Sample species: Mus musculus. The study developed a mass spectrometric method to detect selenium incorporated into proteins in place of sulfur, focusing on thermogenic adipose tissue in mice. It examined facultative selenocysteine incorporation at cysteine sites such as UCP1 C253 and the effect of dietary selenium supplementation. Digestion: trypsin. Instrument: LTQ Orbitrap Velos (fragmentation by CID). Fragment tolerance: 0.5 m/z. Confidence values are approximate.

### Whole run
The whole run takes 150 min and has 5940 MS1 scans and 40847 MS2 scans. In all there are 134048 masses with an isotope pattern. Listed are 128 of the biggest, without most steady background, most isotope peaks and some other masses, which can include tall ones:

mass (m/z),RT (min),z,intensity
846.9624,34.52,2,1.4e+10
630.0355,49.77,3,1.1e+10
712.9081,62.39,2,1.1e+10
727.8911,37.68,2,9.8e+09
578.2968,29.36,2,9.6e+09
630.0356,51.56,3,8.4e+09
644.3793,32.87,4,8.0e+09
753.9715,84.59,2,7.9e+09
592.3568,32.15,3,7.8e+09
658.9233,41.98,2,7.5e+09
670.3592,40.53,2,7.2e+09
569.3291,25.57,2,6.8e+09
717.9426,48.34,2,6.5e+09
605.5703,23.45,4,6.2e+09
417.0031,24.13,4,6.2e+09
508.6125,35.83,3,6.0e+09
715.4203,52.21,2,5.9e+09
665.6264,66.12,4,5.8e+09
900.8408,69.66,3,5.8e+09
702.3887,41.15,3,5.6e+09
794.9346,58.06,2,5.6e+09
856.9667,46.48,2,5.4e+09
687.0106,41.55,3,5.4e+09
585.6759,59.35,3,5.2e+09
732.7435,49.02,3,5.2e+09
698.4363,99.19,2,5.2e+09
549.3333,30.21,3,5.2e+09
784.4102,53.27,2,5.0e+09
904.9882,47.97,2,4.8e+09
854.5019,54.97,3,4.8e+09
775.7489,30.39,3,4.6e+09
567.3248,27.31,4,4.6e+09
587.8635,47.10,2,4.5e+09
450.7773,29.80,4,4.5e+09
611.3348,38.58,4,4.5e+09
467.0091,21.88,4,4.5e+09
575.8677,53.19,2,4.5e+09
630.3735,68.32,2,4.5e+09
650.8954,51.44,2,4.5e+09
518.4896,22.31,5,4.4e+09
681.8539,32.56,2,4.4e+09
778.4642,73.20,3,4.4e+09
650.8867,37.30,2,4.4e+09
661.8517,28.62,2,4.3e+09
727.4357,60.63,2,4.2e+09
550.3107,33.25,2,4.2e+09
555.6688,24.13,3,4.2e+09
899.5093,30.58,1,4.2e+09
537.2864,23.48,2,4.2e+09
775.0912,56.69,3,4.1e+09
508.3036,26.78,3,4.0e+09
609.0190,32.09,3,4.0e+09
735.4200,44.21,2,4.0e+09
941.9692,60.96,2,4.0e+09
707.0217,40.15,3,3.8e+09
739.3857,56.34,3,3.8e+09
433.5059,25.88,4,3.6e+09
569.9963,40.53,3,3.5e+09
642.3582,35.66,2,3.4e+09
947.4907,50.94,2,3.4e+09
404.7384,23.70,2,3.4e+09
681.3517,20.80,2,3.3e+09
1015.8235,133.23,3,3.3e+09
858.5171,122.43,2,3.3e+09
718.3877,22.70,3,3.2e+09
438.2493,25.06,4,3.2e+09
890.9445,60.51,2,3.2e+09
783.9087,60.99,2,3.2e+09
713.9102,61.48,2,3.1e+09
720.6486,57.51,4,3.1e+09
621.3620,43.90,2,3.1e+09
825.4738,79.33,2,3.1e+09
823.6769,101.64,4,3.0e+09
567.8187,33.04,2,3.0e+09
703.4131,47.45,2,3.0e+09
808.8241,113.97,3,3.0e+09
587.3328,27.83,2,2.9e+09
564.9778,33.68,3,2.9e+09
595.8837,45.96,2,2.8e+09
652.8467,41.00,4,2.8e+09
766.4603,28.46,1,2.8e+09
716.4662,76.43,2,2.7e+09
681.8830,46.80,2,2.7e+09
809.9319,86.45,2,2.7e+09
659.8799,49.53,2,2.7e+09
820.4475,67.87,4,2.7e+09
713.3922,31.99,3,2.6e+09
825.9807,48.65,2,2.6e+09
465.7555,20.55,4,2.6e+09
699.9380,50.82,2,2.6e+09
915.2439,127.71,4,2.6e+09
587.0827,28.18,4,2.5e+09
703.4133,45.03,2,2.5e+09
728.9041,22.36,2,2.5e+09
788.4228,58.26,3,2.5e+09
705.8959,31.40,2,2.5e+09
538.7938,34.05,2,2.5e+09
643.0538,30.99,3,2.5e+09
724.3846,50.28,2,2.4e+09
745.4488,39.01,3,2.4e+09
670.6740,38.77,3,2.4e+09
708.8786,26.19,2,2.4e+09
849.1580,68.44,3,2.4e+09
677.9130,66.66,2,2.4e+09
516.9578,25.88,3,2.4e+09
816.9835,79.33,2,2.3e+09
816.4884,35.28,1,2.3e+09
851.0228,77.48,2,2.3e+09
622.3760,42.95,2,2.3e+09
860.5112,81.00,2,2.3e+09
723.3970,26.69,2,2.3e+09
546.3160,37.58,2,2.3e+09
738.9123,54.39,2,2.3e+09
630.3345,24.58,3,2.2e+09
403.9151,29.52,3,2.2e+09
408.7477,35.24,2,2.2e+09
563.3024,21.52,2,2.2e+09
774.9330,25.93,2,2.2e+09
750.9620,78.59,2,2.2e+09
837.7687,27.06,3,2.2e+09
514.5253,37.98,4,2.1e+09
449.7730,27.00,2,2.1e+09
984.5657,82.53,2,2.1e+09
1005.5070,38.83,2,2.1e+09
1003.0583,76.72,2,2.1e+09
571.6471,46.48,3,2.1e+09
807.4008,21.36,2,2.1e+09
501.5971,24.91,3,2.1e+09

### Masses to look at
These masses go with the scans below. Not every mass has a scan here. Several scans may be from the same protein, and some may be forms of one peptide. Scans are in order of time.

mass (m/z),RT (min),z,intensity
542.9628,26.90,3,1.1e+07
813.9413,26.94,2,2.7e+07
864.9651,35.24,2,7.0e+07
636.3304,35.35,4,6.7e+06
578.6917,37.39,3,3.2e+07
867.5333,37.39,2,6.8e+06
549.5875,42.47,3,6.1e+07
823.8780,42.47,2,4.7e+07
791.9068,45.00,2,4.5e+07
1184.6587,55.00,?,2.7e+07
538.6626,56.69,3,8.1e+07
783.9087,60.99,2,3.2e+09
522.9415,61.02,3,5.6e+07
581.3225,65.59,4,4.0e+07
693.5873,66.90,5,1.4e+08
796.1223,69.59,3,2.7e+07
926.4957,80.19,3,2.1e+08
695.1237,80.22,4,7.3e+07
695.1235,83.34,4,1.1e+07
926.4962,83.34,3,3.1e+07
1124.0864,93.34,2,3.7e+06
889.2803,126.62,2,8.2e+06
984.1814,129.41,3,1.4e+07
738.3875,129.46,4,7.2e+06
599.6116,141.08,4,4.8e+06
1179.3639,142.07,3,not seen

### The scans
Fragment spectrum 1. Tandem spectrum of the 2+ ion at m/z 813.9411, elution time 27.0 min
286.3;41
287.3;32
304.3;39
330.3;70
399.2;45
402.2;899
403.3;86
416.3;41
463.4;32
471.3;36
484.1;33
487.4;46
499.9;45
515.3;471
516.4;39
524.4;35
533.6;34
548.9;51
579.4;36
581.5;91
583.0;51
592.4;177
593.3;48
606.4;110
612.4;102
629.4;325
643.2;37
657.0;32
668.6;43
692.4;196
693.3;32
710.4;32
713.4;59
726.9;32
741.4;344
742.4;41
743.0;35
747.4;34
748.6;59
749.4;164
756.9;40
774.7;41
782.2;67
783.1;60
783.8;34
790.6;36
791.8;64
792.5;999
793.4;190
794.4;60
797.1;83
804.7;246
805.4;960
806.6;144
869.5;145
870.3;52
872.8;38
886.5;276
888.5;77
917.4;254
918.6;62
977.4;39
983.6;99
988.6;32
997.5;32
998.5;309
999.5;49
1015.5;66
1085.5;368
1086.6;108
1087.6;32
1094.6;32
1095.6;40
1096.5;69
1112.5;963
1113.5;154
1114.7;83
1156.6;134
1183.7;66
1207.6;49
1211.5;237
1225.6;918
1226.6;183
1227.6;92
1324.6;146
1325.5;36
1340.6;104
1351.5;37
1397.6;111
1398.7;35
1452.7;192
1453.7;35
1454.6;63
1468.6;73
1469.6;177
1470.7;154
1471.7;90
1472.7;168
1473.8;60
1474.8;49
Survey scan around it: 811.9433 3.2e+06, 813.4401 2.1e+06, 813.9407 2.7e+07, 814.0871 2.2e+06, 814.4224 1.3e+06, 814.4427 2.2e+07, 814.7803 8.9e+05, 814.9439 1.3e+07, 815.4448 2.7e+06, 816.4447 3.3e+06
Fragment matches: 416.3 (y3), 629.4 (y5), 886.5 (y7), 1015.5 (y8), 1112.5 (y9), 1225.6 (y10), 1340.6 (y11), 402.2 (b2), 612.4 (b4), 741.4 (b5), 869.5 (b6), 998.5 (b7), 1211.5 (b9), 1324.6 (b10), 1452.7 (b11), 399.2 (y3-NH3), 997.5 (y8-H2O), 1207.6 (y10-H2O), 487.4 (a3), 713.4 (a5), 515.3 (y4 or b3), 804.7 (precursor-H2O^2), 403.3 (b2 13C), 742.4 (b5 13C), 870.3 (b6 13C), 999.5 (b7 13C), 1113.5 (y9 13C), 1226.6 (y10 13C), 1325.5 (b10 13C), 1453.7 (b11 13C)
Peptide candidates:
* (+229.16)-GDLPEQENVLQR | high

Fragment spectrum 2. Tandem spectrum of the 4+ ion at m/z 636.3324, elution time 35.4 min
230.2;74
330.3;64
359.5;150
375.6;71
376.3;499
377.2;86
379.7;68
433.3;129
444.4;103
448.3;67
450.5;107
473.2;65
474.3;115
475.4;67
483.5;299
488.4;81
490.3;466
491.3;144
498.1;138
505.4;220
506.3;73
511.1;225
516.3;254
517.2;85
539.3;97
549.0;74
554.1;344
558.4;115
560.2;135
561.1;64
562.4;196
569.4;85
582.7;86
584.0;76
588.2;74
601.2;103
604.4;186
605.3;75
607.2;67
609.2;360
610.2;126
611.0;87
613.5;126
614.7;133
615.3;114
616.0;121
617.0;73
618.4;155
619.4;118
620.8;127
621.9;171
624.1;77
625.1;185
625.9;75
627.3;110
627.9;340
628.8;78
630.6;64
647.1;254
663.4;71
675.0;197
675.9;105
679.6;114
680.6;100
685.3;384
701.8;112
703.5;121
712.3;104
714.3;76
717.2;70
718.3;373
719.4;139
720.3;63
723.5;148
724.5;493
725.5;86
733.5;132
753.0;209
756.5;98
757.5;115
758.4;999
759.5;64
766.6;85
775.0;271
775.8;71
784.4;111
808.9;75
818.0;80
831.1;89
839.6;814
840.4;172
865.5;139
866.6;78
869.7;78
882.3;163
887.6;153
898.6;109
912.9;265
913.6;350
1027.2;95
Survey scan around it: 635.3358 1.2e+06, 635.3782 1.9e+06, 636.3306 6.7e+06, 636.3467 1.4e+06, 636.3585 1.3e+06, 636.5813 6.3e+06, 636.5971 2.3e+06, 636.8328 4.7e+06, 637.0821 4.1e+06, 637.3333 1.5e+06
Fragment matches: 376.3 (y1), 490.3 (y2), 718.3 (y3), 865.5 (y4), 869.7 (y10^2), 448.3 (b2), 562.4 (b3), 675.0 (b8^2), 724.5 (b9^2), 775.0 (b10^2), 839.6 (b11^2), 912.9 (b12^2), 1027.2 (b13^2), 473.2 (y2-NH3), 377.2 (y1 13C), 491.3 (y2 13C), 719.4 (y3 13C), 866.6 (y4 13C)
Peptide candidates:
* (+229.16)-AM(+15.99)NDQGK(+229.16)EVTEFC(+125.05)NK(+229.16) | high

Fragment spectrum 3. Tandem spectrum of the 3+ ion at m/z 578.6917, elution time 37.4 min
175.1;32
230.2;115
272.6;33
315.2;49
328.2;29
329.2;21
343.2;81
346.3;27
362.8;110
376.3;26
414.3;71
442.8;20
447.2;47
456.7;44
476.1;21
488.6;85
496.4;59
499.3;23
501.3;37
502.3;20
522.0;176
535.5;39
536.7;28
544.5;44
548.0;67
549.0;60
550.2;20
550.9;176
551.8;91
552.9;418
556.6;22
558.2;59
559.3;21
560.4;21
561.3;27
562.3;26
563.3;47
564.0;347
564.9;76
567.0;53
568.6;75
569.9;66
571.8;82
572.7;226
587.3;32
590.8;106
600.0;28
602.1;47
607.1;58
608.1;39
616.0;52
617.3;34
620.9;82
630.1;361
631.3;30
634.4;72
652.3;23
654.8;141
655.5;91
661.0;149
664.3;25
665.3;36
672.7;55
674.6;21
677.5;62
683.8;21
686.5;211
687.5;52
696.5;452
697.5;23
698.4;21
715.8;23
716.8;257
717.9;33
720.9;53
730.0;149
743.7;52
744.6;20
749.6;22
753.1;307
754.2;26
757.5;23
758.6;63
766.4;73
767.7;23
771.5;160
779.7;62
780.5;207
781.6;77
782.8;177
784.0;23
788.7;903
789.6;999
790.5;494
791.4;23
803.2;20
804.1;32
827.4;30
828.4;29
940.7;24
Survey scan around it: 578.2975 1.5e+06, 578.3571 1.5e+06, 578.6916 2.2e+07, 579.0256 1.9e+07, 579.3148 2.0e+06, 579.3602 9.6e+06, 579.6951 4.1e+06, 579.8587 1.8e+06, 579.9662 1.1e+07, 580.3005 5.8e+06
Fragment matches: 175.1 (y1), 634.4 (y6), 552.9 (y8^2), 661.0 (y10^2), 696.5 (y11^2), 343.2 (b1), 414.3 (b2), 501.3 (b3), 550.9 (b6^2), 630.1 (b8^2), 686.5 (b9^2), 730.0 (b10^2), 780.5 (b11^2), 620.9 (b8-H2O^2), 771.5 (b11-H2O^2), 572.7 (precursor-H2O^3)
Peptide candidates:
* (+229.16)-IASELK(+229.16)GTISTR | high

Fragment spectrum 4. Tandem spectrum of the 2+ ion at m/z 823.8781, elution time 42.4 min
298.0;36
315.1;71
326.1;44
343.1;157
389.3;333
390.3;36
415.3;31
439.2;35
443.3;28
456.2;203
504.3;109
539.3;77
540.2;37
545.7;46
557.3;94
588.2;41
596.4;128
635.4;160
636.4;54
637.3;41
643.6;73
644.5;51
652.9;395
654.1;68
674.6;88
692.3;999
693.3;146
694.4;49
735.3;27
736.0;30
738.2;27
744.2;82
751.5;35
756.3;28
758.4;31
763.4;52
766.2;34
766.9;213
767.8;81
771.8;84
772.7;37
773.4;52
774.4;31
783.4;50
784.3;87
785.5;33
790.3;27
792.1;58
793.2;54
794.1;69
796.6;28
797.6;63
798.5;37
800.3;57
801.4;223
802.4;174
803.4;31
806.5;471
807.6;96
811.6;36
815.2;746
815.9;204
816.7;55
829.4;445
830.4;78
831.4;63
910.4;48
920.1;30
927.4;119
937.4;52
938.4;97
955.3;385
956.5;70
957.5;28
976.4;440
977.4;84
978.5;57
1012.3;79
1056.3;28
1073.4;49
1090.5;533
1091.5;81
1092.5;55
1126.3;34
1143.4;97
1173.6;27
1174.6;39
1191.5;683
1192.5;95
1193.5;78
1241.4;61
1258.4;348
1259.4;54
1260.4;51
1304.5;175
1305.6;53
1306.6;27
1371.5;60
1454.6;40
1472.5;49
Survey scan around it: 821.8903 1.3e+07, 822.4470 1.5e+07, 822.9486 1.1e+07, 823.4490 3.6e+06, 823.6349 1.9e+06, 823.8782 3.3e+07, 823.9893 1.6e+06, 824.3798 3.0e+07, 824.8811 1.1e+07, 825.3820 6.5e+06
Fragment matches: 389.3 (y3), 504.3 (y4), 635.4 (y5), 692.3 (y6), 829.4 (y7), 976.4 (y8), 1090.5 (y9), 545.7 (y9^2), 1191.5 (y10), 596.4 (y10^2), 1304.5 (y11), 652.9 (y11^2), 766.9 (y12^2), 343.1 (b2), 456.2 (b3), 557.3 (b4), 955.3 (b7), 1012.3 (b8), 1143.4 (b9), 1258.4 (b10), 1371.5 (b11), 1073.4 (y9-NH3), 1174.6 (y10-NH3), 326.1 (b2-NH3), 439.2 (b3-NH3), 539.3 (b4-H2O), 800.3 (b6-H2O), 937.4 (b7-H2O), 938.4 (b7-NH3), 1126.3 (b9-NH3), 1241.4 (b10-NH3), 1454.6 (b12-H2O), 315.1 (a2), 790.3 (a6), 927.4 (a7), 815.2 (precursor-H2O^2), 390.3 (y3 13C), 636.4 (y5 13C), 693.3 (y6 13C), 830.4 (y7 13C), 956.5 (b7 13C), 977.4 (y8 13C), 1091.5 (y9 13C), 1192.5 (y10 13C), 1259.4 (b10 13C), 1305.6 (y11 13C)
Peptide candidates:
* NC(+125.05)LTNFHGMDLTR | high

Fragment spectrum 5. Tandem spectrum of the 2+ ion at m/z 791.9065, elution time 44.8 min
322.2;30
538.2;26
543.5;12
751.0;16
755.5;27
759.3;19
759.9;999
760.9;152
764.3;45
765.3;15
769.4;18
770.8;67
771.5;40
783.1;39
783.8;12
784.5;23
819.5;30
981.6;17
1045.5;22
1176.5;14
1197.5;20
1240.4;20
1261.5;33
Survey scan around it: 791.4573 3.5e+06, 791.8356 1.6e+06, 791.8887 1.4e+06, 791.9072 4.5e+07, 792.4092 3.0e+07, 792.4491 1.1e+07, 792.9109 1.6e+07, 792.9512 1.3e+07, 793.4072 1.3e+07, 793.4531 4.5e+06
Fragment matches: 322.2 (y2), 538.2 (y4), 764.3 (y6), 819.5 (b5), 1045.5 (b7), 1261.5 (b9), 783.1 (precursor-H2O^2), 765.3 (y6 13C)
Peptide candidates:
* (+229.16)-LSLM(+15.99)EPESEFR | fairly high

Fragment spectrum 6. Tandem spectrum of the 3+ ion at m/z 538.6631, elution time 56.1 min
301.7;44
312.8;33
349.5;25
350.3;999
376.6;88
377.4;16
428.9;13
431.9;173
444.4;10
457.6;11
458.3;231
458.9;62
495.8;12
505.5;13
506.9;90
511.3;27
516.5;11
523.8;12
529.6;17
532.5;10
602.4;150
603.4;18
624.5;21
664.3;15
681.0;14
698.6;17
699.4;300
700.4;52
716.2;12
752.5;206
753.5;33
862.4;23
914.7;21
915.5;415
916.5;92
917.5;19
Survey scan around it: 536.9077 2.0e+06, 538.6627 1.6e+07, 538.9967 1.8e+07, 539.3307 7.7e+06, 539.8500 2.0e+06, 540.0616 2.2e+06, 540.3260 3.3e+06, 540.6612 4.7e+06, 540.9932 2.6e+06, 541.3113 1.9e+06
Fragment matches: 602.4 (y3), 301.7 (y3^2), 699.4 (y4), 350.3 (y4^2), 862.4 (y5), 431.9 (y5^2), 511.3 (b3), 624.5 (b4), 312.8 (b4^2), 752.5 (b5), 376.6 (b5^2), 915.5 (b6), 458.3 (b6^2), 506.9 (b7^2), 603.4 (y3 13C), 700.4 (y4 13C), 753.5 (b5 13C), 916.5 (b6 13C)
Peptide candidates:
* (+229.16)-IPALQYPPEK(+229.16) | high

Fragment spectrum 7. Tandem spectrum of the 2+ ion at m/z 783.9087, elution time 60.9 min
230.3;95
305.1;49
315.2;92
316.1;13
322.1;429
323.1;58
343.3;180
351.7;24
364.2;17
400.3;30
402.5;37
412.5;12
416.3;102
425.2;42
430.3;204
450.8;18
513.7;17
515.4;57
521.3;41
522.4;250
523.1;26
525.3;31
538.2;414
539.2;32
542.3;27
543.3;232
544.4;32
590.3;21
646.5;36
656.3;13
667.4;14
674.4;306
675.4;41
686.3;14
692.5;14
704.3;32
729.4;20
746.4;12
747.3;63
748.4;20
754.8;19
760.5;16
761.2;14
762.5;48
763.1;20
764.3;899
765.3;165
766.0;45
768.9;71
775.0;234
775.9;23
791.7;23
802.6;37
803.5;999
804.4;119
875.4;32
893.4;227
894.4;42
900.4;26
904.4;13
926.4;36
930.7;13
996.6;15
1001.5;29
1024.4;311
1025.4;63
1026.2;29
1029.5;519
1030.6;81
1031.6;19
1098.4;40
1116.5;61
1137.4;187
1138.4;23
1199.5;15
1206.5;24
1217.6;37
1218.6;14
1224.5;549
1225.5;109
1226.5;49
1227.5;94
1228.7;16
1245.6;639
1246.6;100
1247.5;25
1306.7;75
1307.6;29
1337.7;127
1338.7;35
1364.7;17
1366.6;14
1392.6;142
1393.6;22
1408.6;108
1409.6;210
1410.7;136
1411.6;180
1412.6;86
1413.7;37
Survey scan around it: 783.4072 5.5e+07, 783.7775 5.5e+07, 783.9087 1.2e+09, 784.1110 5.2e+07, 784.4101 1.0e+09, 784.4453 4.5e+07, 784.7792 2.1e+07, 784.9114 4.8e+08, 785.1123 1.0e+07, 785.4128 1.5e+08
Relative to scan 5, the neutral mass is about 16.00 Da lighter. The peaks in common include scan 5's y2, y4 and y6. Moved by the same mass: scan 5's b5 to 803.5, b7 to 1029.5, b9 to 1245.6.
Fragment matches: 322.1 (y2), 538.2 (y4), 764.3 (y6), 893.4 (y7), 1024.4 (y8), 1137.4 (y9), 1224.5 (y10), 343.3 (b1), 430.3 (b2), 543.3 (b3), 674.4 (b4), 803.5 (b5), 900.4 (b6), 1029.5 (b7), 1116.5 (b8), 1245.6 (b9), 1392.6 (b10), 305.1 (y2-NH3), 746.4 (y6-H2O), 747.3 (y6-NH3), 875.4 (y7-H2O), 1206.5 (y10-H2O), 525.3 (b3-H2O), 656.3 (b4-H2O), 1227.5 (b9-H2O), 315.2 (a1), 515.4 (a3), 646.5 (a4), 1001.5 (a7), 1217.6 (a9), 775.0 (precursor-H2O^2), 539.2 (y4 13C), 544.4 (b3 13C), 675.4 (b4 13C), 748.4 (y6-NH3 13C), 765.3 (y6 13C), 804.4 (b5 13C), 894.4 (y7 13C), 1025.4 (y8 13C), 1030.6 (b7 13C), 1138.4 (y9 13C), 1225.5 (y10 13C), 1228.7 (b9-H2O 13C), 1246.6 (b9 13C), 1393.6 (b10 13C)
Peptide candidates:
* (+229.16)-LSLMEPESEFR | high

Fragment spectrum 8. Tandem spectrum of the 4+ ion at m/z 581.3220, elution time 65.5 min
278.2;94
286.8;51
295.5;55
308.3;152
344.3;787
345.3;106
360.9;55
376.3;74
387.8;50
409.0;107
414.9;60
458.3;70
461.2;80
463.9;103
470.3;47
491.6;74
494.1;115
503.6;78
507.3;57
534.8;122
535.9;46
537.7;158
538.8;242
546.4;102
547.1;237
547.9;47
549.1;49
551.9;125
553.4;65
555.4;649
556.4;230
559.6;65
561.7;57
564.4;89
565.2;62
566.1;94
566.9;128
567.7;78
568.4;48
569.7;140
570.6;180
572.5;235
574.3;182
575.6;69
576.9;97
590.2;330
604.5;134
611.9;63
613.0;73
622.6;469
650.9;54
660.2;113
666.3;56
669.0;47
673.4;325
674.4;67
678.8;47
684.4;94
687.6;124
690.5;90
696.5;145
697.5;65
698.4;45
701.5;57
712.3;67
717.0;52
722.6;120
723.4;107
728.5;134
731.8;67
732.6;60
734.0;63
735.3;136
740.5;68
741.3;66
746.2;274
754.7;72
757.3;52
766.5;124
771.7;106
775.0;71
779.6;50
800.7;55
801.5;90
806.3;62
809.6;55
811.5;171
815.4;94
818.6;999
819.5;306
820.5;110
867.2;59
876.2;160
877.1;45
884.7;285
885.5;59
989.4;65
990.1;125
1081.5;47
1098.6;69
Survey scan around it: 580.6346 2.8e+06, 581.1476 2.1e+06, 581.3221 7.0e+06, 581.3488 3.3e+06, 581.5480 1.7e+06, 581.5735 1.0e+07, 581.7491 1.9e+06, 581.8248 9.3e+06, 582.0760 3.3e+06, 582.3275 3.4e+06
Fragment matches: 458.3 (y4), 555.4 (y5), 684.4 (y6), 815.4 (y7), 1098.6 (y10), 701.5 (y12^2), 775.0 (y13^2), 818.6 (y14^2), 572.5 (b3), 687.6 (b4), 344.3 (b4^2), 461.2 (b6^2), 534.8 (b7^2), 884.7 (b13^2), 590.2 (b13^3), 622.6 (b14^3), 660.2 (b15^3), 576.9 (precursor-H2O^4), 556.4 (y5 13C)
Peptide candidates:
* (+229.16)-RVSDSFFRPSVMEPILGR | high

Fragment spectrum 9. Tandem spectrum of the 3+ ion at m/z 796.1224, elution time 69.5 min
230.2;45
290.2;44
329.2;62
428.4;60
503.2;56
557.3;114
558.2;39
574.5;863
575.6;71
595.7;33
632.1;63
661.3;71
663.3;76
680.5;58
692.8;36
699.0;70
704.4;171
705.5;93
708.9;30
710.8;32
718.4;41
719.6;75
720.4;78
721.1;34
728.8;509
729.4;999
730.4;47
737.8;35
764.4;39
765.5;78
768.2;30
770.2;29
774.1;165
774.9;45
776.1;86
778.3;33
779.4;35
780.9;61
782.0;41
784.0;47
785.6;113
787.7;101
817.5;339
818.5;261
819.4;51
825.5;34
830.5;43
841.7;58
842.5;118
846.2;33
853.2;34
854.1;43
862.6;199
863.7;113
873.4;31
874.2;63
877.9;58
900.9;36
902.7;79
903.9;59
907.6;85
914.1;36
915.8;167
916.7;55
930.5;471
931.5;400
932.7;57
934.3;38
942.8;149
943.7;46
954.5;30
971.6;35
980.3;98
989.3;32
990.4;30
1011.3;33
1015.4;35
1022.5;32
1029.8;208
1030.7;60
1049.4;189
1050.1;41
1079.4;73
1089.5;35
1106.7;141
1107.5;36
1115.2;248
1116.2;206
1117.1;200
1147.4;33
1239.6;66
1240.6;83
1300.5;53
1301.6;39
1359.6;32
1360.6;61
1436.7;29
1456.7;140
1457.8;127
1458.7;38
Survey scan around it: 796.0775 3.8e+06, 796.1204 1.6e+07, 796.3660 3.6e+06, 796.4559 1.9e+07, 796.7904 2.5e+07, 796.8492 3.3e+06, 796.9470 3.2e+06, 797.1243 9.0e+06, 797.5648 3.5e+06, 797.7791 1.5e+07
Fragment matches: 503.2 (y5), 661.3 (y7), 574.5 (y9^2), 1359.6 (y11), 680.5 (y11^2), 1456.7 (y12), 728.8 (y12^2), 785.6 (y13^2), 842.5 (y14^2), 915.8 (y15^2), 980.3 (y16^2), 1029.8 (y17^2), 329.2 (b1), 428.4 (b2), 557.3 (b3), 704.4 (b4), 817.5 (b5), 930.5 (b6), 942.8 (b13^2), 1106.7 (b17^2 or b8-H2O), 558.2 (b3 13C), 705.5 (b4 13C), 1457.8 (y12 13C)
Peptide candidates:
* (+229.16)-VVEFLLPPDK(+229.16)ESAPSSGR | high

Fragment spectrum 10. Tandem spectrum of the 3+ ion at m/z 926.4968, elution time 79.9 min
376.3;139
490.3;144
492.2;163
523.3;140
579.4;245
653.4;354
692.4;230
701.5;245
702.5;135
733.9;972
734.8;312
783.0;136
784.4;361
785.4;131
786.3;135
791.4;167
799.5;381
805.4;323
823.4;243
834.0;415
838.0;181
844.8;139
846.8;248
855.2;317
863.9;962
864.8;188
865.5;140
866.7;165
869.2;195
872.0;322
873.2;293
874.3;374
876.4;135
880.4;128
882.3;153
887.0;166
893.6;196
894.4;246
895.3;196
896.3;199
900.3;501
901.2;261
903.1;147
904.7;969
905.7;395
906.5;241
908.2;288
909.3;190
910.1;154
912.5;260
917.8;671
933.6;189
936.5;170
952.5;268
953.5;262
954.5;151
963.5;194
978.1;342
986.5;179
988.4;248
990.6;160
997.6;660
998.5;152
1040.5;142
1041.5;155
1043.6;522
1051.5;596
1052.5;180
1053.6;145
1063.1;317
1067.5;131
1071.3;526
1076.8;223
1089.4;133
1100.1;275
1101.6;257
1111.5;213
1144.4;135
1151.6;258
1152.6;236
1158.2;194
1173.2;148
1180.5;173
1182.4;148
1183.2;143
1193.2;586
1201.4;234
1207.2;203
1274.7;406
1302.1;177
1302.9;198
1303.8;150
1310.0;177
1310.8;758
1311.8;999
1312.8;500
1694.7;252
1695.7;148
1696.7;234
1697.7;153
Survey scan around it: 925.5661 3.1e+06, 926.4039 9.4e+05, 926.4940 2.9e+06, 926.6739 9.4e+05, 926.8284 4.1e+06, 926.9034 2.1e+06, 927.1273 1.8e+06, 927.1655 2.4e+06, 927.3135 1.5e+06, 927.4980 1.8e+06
Fragment matches: 376.3 (y1), 490.3 (y3), 653.4 (y4), 784.4 (y5), 912.5 (y6), 1040.5 (y7), 1111.5 (y8), 799.5 (y10^2), 863.9 (y11^2), 978.1 (y13^2), 1043.6 (y14^2), 1100.1 (y15^2), 733.9 (y15^3), 1193.2 (y16^2), 579.4 (b2), 692.4 (b3), 823.4 (b4), 936.5 (b5), 1051.5 (b6), 1180.5 (b7), 834.0 (b9^2), 933.6 (b11^2), 997.6 (b12^2), 1063.1 (b13^2), 1173.2 (b15^2), 894.4 (y6-H2O), 805.4 (b4-H2O), 785.4 (y5 13C), 1052.5 (b6 13C)
Peptide candidates:
* (+229.16)-YWLMLDEK(+229.16)EAQQMYGGK(+229.16) | high

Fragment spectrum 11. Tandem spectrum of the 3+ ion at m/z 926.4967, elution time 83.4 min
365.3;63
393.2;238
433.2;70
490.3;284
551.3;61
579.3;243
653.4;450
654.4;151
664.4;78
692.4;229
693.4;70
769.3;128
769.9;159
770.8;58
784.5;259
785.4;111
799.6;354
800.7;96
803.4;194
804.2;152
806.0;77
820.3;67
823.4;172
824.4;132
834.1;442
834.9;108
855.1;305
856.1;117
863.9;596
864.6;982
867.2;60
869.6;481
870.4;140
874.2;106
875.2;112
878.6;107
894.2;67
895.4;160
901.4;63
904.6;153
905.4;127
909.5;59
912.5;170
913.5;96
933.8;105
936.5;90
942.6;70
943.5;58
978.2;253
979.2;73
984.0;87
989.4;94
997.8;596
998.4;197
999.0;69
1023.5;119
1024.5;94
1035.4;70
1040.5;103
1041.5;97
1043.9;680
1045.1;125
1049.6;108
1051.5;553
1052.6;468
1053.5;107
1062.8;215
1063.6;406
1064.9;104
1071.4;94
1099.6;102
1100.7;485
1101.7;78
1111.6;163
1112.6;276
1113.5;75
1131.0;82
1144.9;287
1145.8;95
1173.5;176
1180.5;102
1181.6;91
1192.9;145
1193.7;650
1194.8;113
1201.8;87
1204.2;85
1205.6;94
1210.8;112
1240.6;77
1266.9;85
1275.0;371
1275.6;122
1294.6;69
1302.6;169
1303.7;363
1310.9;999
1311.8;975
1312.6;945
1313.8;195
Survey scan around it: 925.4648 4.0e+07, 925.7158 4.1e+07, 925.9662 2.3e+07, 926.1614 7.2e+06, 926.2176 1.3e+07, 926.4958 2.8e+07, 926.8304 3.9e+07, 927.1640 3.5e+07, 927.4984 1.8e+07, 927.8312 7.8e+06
Same precursor as scan 10, but 3 min later. The peaks in common include scan 10's y5, y6, y7, y8, y10^2, y11^2, y13^2 and y14^2.
Fragment matches: 433.2 (y2), 490.3 (y3), 653.4 (y4), 784.5 (y5), 912.5 (y6), 1040.5 (y7), 1111.6 (y8), 1240.6 (y9), 799.6 (y10^2), 863.9 (y11^2), 978.2 (y13^2), 1043.9 (y14^2), 393.2 (b1), 579.3 (b2), 692.4 (b3), 823.4 (b4), 936.5 (b5), 1051.5 (b6), 1180.5 (b7), 769.9 (b8^2), 834.1 (b9^2), 869.6 (b10^2), 933.8 (b11^2), 997.8 (b12^2), 1201.8 (b16^2), 365.3 (a1), 551.3 (a2), 664.4 (a3), 1023.5 (y7-NH3 or a6), 654.4 (y4 13C), 693.4 (b3 13C), 785.4 (y5 13C), 913.5 (y6 13C), 1052.6 (b6 13C), 1181.6 (b7 13C)
Peptide candidates:
* (+229.16)-YWLMLDEK(+229.16)EAQQMYGGK(+229.16) | high

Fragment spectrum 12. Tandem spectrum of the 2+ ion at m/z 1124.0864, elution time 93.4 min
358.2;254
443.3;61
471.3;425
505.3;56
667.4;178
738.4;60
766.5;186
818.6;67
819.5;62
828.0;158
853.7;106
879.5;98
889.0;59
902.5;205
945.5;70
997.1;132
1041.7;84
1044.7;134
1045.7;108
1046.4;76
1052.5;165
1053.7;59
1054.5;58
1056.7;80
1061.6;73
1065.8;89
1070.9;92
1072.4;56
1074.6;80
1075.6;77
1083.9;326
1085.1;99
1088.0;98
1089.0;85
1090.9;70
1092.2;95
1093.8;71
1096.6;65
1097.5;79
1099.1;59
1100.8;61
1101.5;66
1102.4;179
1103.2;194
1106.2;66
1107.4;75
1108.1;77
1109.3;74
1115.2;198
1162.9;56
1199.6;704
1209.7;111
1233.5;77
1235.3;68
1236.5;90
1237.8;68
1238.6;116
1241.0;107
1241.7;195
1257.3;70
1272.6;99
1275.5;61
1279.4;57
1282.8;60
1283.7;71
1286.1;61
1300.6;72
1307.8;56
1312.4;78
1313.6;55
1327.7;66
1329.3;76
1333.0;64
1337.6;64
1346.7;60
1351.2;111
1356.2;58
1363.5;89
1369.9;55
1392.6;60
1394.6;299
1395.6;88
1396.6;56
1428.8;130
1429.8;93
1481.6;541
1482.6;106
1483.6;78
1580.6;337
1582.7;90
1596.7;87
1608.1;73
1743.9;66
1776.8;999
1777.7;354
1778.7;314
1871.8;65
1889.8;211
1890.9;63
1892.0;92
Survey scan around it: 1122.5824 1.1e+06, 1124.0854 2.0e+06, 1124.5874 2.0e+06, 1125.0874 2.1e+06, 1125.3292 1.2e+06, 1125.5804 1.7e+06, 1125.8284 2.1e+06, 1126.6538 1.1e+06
Fragment matches: 879.5 (y4), 1236.5 (y6), 1337.6 (y7), 1394.6 (y8), 1481.6 (y9), 1580.6 (y10), 1776.8 (y12), 889.0 (y12^2), 1889.8 (y13), 945.5 (y13^2), 471.3 (b2), 667.4 (b4), 766.5 (b5), 1596.7 (b11), 1743.9 (b12), 1871.8 (b13), 443.3 (a2), 738.4 (a5), 358.2 (b1 or y1-H2O), 1115.2 (precursor-H2O^2), 1395.6 (y8 13C), 1482.6 (y9 13C), 1777.7 (y12 13C), 1890.9 (y13 13C)
Peptide candidates:
* (+229.16)-QLPVVSGTC(+125.05)EC(+125.05)FQK(+229.16) | high

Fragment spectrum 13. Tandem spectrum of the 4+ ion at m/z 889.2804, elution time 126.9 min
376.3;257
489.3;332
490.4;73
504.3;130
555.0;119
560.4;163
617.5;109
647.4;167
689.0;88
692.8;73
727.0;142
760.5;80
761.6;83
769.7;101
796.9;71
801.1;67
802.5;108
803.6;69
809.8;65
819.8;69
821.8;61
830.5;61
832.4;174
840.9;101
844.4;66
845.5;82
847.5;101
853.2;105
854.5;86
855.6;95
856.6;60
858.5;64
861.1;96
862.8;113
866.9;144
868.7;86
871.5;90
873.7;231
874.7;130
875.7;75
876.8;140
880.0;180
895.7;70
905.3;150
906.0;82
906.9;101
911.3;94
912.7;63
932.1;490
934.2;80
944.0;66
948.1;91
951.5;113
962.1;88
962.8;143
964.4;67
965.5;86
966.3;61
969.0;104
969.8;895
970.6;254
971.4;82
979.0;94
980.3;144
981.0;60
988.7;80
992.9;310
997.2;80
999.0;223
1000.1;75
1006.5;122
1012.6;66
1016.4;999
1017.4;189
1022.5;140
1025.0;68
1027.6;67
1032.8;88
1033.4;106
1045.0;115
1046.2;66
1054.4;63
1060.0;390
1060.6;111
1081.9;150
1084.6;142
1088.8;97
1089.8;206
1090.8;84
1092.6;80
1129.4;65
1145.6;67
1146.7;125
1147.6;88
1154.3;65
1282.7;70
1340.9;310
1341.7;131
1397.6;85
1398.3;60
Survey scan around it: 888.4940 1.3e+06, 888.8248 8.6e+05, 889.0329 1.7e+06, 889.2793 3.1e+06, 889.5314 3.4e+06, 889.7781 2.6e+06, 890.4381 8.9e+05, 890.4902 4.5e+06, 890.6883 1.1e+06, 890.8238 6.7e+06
Fragment matches: 376.3 (y1), 489.3 (y2), 560.4 (y3), 647.4 (y4), 760.5 (y5), 1146.7 (y9), 555.0 (b6^2), 905.3 (b13^2), 1033.4 (b15^2), 1089.8 (b16^2), 1340.9 (b21^2), 1397.6 (b22^2), 855.6 (y6-H2O), 868.7 (a4), 490.4 (y2 13C), 1147.6 (y9 13C)
Peptide candidates:
* (+229.16)-K(+229.16)VPILVAQEGDSLQQLNDSSVIISALK(+229.16) via the M+1 peak | fairly high

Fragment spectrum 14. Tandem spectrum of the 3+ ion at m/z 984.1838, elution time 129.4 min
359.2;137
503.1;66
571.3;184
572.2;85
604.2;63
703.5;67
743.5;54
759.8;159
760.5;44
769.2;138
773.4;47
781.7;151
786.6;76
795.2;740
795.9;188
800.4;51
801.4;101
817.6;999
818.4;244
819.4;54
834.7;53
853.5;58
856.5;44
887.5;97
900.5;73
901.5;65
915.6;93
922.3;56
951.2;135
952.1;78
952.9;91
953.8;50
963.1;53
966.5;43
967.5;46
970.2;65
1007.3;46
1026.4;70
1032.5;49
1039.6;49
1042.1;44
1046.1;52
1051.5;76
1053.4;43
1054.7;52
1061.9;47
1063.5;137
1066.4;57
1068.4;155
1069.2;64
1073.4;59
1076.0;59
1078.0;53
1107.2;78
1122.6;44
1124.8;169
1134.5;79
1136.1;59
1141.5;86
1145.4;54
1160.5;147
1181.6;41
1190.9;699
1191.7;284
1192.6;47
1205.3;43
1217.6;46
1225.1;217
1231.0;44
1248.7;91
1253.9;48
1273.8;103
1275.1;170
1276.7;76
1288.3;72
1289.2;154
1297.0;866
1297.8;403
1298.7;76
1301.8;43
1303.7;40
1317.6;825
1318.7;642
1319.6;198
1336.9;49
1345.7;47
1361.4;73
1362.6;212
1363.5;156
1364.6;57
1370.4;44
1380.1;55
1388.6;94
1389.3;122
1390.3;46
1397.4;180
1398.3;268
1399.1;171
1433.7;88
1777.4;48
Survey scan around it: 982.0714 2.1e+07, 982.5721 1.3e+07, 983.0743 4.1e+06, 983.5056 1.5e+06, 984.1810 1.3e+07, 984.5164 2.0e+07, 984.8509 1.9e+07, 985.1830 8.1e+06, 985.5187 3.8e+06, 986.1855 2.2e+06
Fragment matches: 703.5 (y6), 887.5 (y8), 1317.6 (y12), 795.2 (y14^2), 1141.5 (y20^2), 1190.9 (y21^2), 1297.0 (y23^2), 359.2 (b1), 571.3 (b3), 801.4 (b5), 900.5 (b6), 1063.5 (b7), 1134.5 (b8), 1362.6 (b10), 759.8 (b11^2), 817.6 (b12^2), 915.6 (b14^2), 951.2 (b15^2), 1068.4 (b17^2), 1124.8 (b18^2), 1160.5 (b19^2), 1225.1 (b20^2), 1388.6 (b23^2), 572.2 (b3 13C), 1318.7 (y12 13C), 1363.5 (b10 13C)
Peptide candidates:
* (+229.16)-EPDVMVYALDRDPVAYAIAEQLSR | high

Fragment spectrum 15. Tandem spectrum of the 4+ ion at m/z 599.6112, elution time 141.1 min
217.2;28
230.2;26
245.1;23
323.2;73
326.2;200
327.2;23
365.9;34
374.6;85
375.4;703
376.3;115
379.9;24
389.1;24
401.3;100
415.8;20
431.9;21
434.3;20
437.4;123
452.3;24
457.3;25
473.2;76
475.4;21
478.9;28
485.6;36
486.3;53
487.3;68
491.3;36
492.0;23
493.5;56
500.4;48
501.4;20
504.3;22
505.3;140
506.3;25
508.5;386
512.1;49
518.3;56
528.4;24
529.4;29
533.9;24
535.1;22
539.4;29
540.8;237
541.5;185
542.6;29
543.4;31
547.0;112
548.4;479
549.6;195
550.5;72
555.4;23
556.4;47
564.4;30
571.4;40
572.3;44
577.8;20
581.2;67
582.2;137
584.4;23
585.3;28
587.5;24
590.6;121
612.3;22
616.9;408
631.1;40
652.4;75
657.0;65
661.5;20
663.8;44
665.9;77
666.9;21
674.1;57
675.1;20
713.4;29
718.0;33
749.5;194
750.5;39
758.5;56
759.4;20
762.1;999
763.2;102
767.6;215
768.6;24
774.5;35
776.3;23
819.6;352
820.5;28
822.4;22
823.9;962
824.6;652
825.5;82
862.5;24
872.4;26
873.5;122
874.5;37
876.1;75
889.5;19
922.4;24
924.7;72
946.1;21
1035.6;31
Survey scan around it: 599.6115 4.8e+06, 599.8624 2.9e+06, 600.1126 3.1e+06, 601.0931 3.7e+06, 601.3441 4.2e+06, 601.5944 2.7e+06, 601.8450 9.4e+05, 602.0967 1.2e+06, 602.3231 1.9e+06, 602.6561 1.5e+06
Fragment matches: none made
Peptide candidates: no peptide assigned

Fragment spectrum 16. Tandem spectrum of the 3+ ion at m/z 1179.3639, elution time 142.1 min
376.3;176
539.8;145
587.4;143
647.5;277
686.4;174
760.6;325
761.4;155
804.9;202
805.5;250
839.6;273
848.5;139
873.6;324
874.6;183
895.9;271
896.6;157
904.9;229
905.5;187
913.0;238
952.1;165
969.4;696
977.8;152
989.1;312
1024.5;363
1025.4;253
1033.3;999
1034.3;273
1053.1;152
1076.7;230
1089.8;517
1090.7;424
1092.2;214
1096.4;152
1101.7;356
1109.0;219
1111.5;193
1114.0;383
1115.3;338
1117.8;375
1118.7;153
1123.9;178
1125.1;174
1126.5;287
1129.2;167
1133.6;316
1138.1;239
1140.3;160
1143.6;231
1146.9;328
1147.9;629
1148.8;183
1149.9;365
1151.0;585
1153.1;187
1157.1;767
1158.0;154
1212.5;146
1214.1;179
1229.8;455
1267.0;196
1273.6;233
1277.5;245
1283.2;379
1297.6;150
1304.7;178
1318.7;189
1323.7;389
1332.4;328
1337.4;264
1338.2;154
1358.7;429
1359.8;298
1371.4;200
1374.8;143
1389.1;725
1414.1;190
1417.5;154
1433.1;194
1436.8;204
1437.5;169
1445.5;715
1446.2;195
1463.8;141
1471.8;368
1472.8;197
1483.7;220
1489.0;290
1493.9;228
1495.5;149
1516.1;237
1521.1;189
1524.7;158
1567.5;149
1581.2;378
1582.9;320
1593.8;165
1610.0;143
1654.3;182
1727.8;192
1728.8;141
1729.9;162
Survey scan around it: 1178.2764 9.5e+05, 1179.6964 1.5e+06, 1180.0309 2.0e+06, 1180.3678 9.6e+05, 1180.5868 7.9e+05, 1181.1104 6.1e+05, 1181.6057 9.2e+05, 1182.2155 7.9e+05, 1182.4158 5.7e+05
Fragment matches: 376.3 (y1), 647.5 (y4), 760.6 (y5), 873.6 (y6), 1146.9 (y9), 1358.7 (y11), 1471.8 (y12), 1115.3 (y19^2), 587.4 (b1), 686.4 (b2), 896.6 (b4), 1109.0 (b6), 1493.9 (b10), 848.5 (b12^2), 905.5 (b13^2), 969.4 (b14^2), 1033.3 (b15^2), 1089.8 (b16^2), 1138.1 (b17^2), 1332.4 (b21^2), 1389.1 (b22^2), 1445.5 (b23^2), 1489.0 (b24^2), 1524.7 (b25^2), 1581.2 (b26^2), 1129.2 (b17-H2O^2), 761.4 (y5 13C), 874.6 (y6 13C), 1359.8 (y11 13C), 1472.8 (y12 13C)
Peptide candidates:
* (+229.16)-K(+229.16)VPILVAQEGDSLQQLN(-17.03)DSSVIISALK(+229.16) | medium

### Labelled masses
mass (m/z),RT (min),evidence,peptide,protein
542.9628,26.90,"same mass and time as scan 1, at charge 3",(+229.16)-GDLPEQENVLQR,Plin1
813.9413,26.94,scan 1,(+229.16)-GDLPEQENVLQR,Plin1
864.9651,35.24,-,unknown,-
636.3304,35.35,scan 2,(+229.16)-AM(+15.99)NDQGK(+229.16)EVTEFC(+125.05)NK(+229.16),Ptges2
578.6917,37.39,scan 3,(+229.16)-IASELK(+229.16)GTISTR,Plin1
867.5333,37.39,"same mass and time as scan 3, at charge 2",(+229.16)-IASELK(+229.16)GTISTR,Plin1
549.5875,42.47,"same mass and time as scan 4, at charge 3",NC(+125.05)LTNFHGMDLTR,Rps3a
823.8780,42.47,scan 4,NC(+125.05)LTNFHGMDLTR,Rps3a
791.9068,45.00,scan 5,(+229.16)-LSLM(+15.99)EPESEFR,Plin1
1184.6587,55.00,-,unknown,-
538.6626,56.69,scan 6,(+229.16)-IPALQYPPEK(+229.16),Plin1
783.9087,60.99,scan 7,(+229.16)-LSLMEPESEFR,Plin1
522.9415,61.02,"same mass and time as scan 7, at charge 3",(+229.16)-LSLMEPESEFR,Plin1
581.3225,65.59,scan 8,(+229.16)-RVSDSFFRPSVMEPILGR,Plin1
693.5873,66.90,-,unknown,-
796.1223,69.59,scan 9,(+229.16)-VVEFLLPPDK(+229.16)ESAPSSGR,Plin1
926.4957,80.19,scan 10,(+229.16)-YWLMLDEK(+229.16)EAQQMYGGK(+229.16),Ptges2
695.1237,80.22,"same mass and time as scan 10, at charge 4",(+229.16)-YWLMLDEK(+229.16)EAQQMYGGK(+229.16),Ptges2
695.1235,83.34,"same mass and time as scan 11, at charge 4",(+229.16)-YWLMLDEK(+229.16)EAQQMYGGK(+229.16),Ptges2
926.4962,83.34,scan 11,(+229.16)-YWLMLDEK(+229.16)EAQQMYGGK(+229.16),Ptges2
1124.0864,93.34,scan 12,(+229.16)-QLPVVSGTC(+125.05)EC(+125.05)FQK(+229.16),Plin1
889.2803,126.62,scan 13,(+229.16)-K(+229.16)VPILVAQEGDSLQQLNDSSVIISALK(+229.16) via the M+1 peak,Ptges2
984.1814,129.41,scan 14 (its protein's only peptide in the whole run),(+229.16)-EPDVMVYALDRDPVAYAIAEQLSR,Mettl15 (rests on one peptide)
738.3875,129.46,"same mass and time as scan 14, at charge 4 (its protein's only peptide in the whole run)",(+229.16)-EPDVMVYALDRDPVAYAIAEQLSR,Mettl15 (rests on one peptide)
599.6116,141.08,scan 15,unknown,-
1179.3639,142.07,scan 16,(+229.16)-K(+229.16)VPILVAQEGDSLQQLN(-17.03)DSSVIISALK(+229.16) (uncertain),"Ptges2, if the peptide is right"

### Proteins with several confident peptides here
- Scans 1, 3, 5, 6, 7, 8, 9 and 12: 7 peptides of Perilipin-1 (Plin1, Q8CGN5). These scans cover residues 12-23, 26-39, 102-123, 187-204, 409-419 and 490-507 of its 517 residues.
- Scans 2, 10, 11 and 13: 3 peptides of Prostaglandin E synthase 2 (Ptges2, Q8BWM0). These scans cover residues 146-172 and 193-224 of its 384 residues. Scan 16 may belong here too.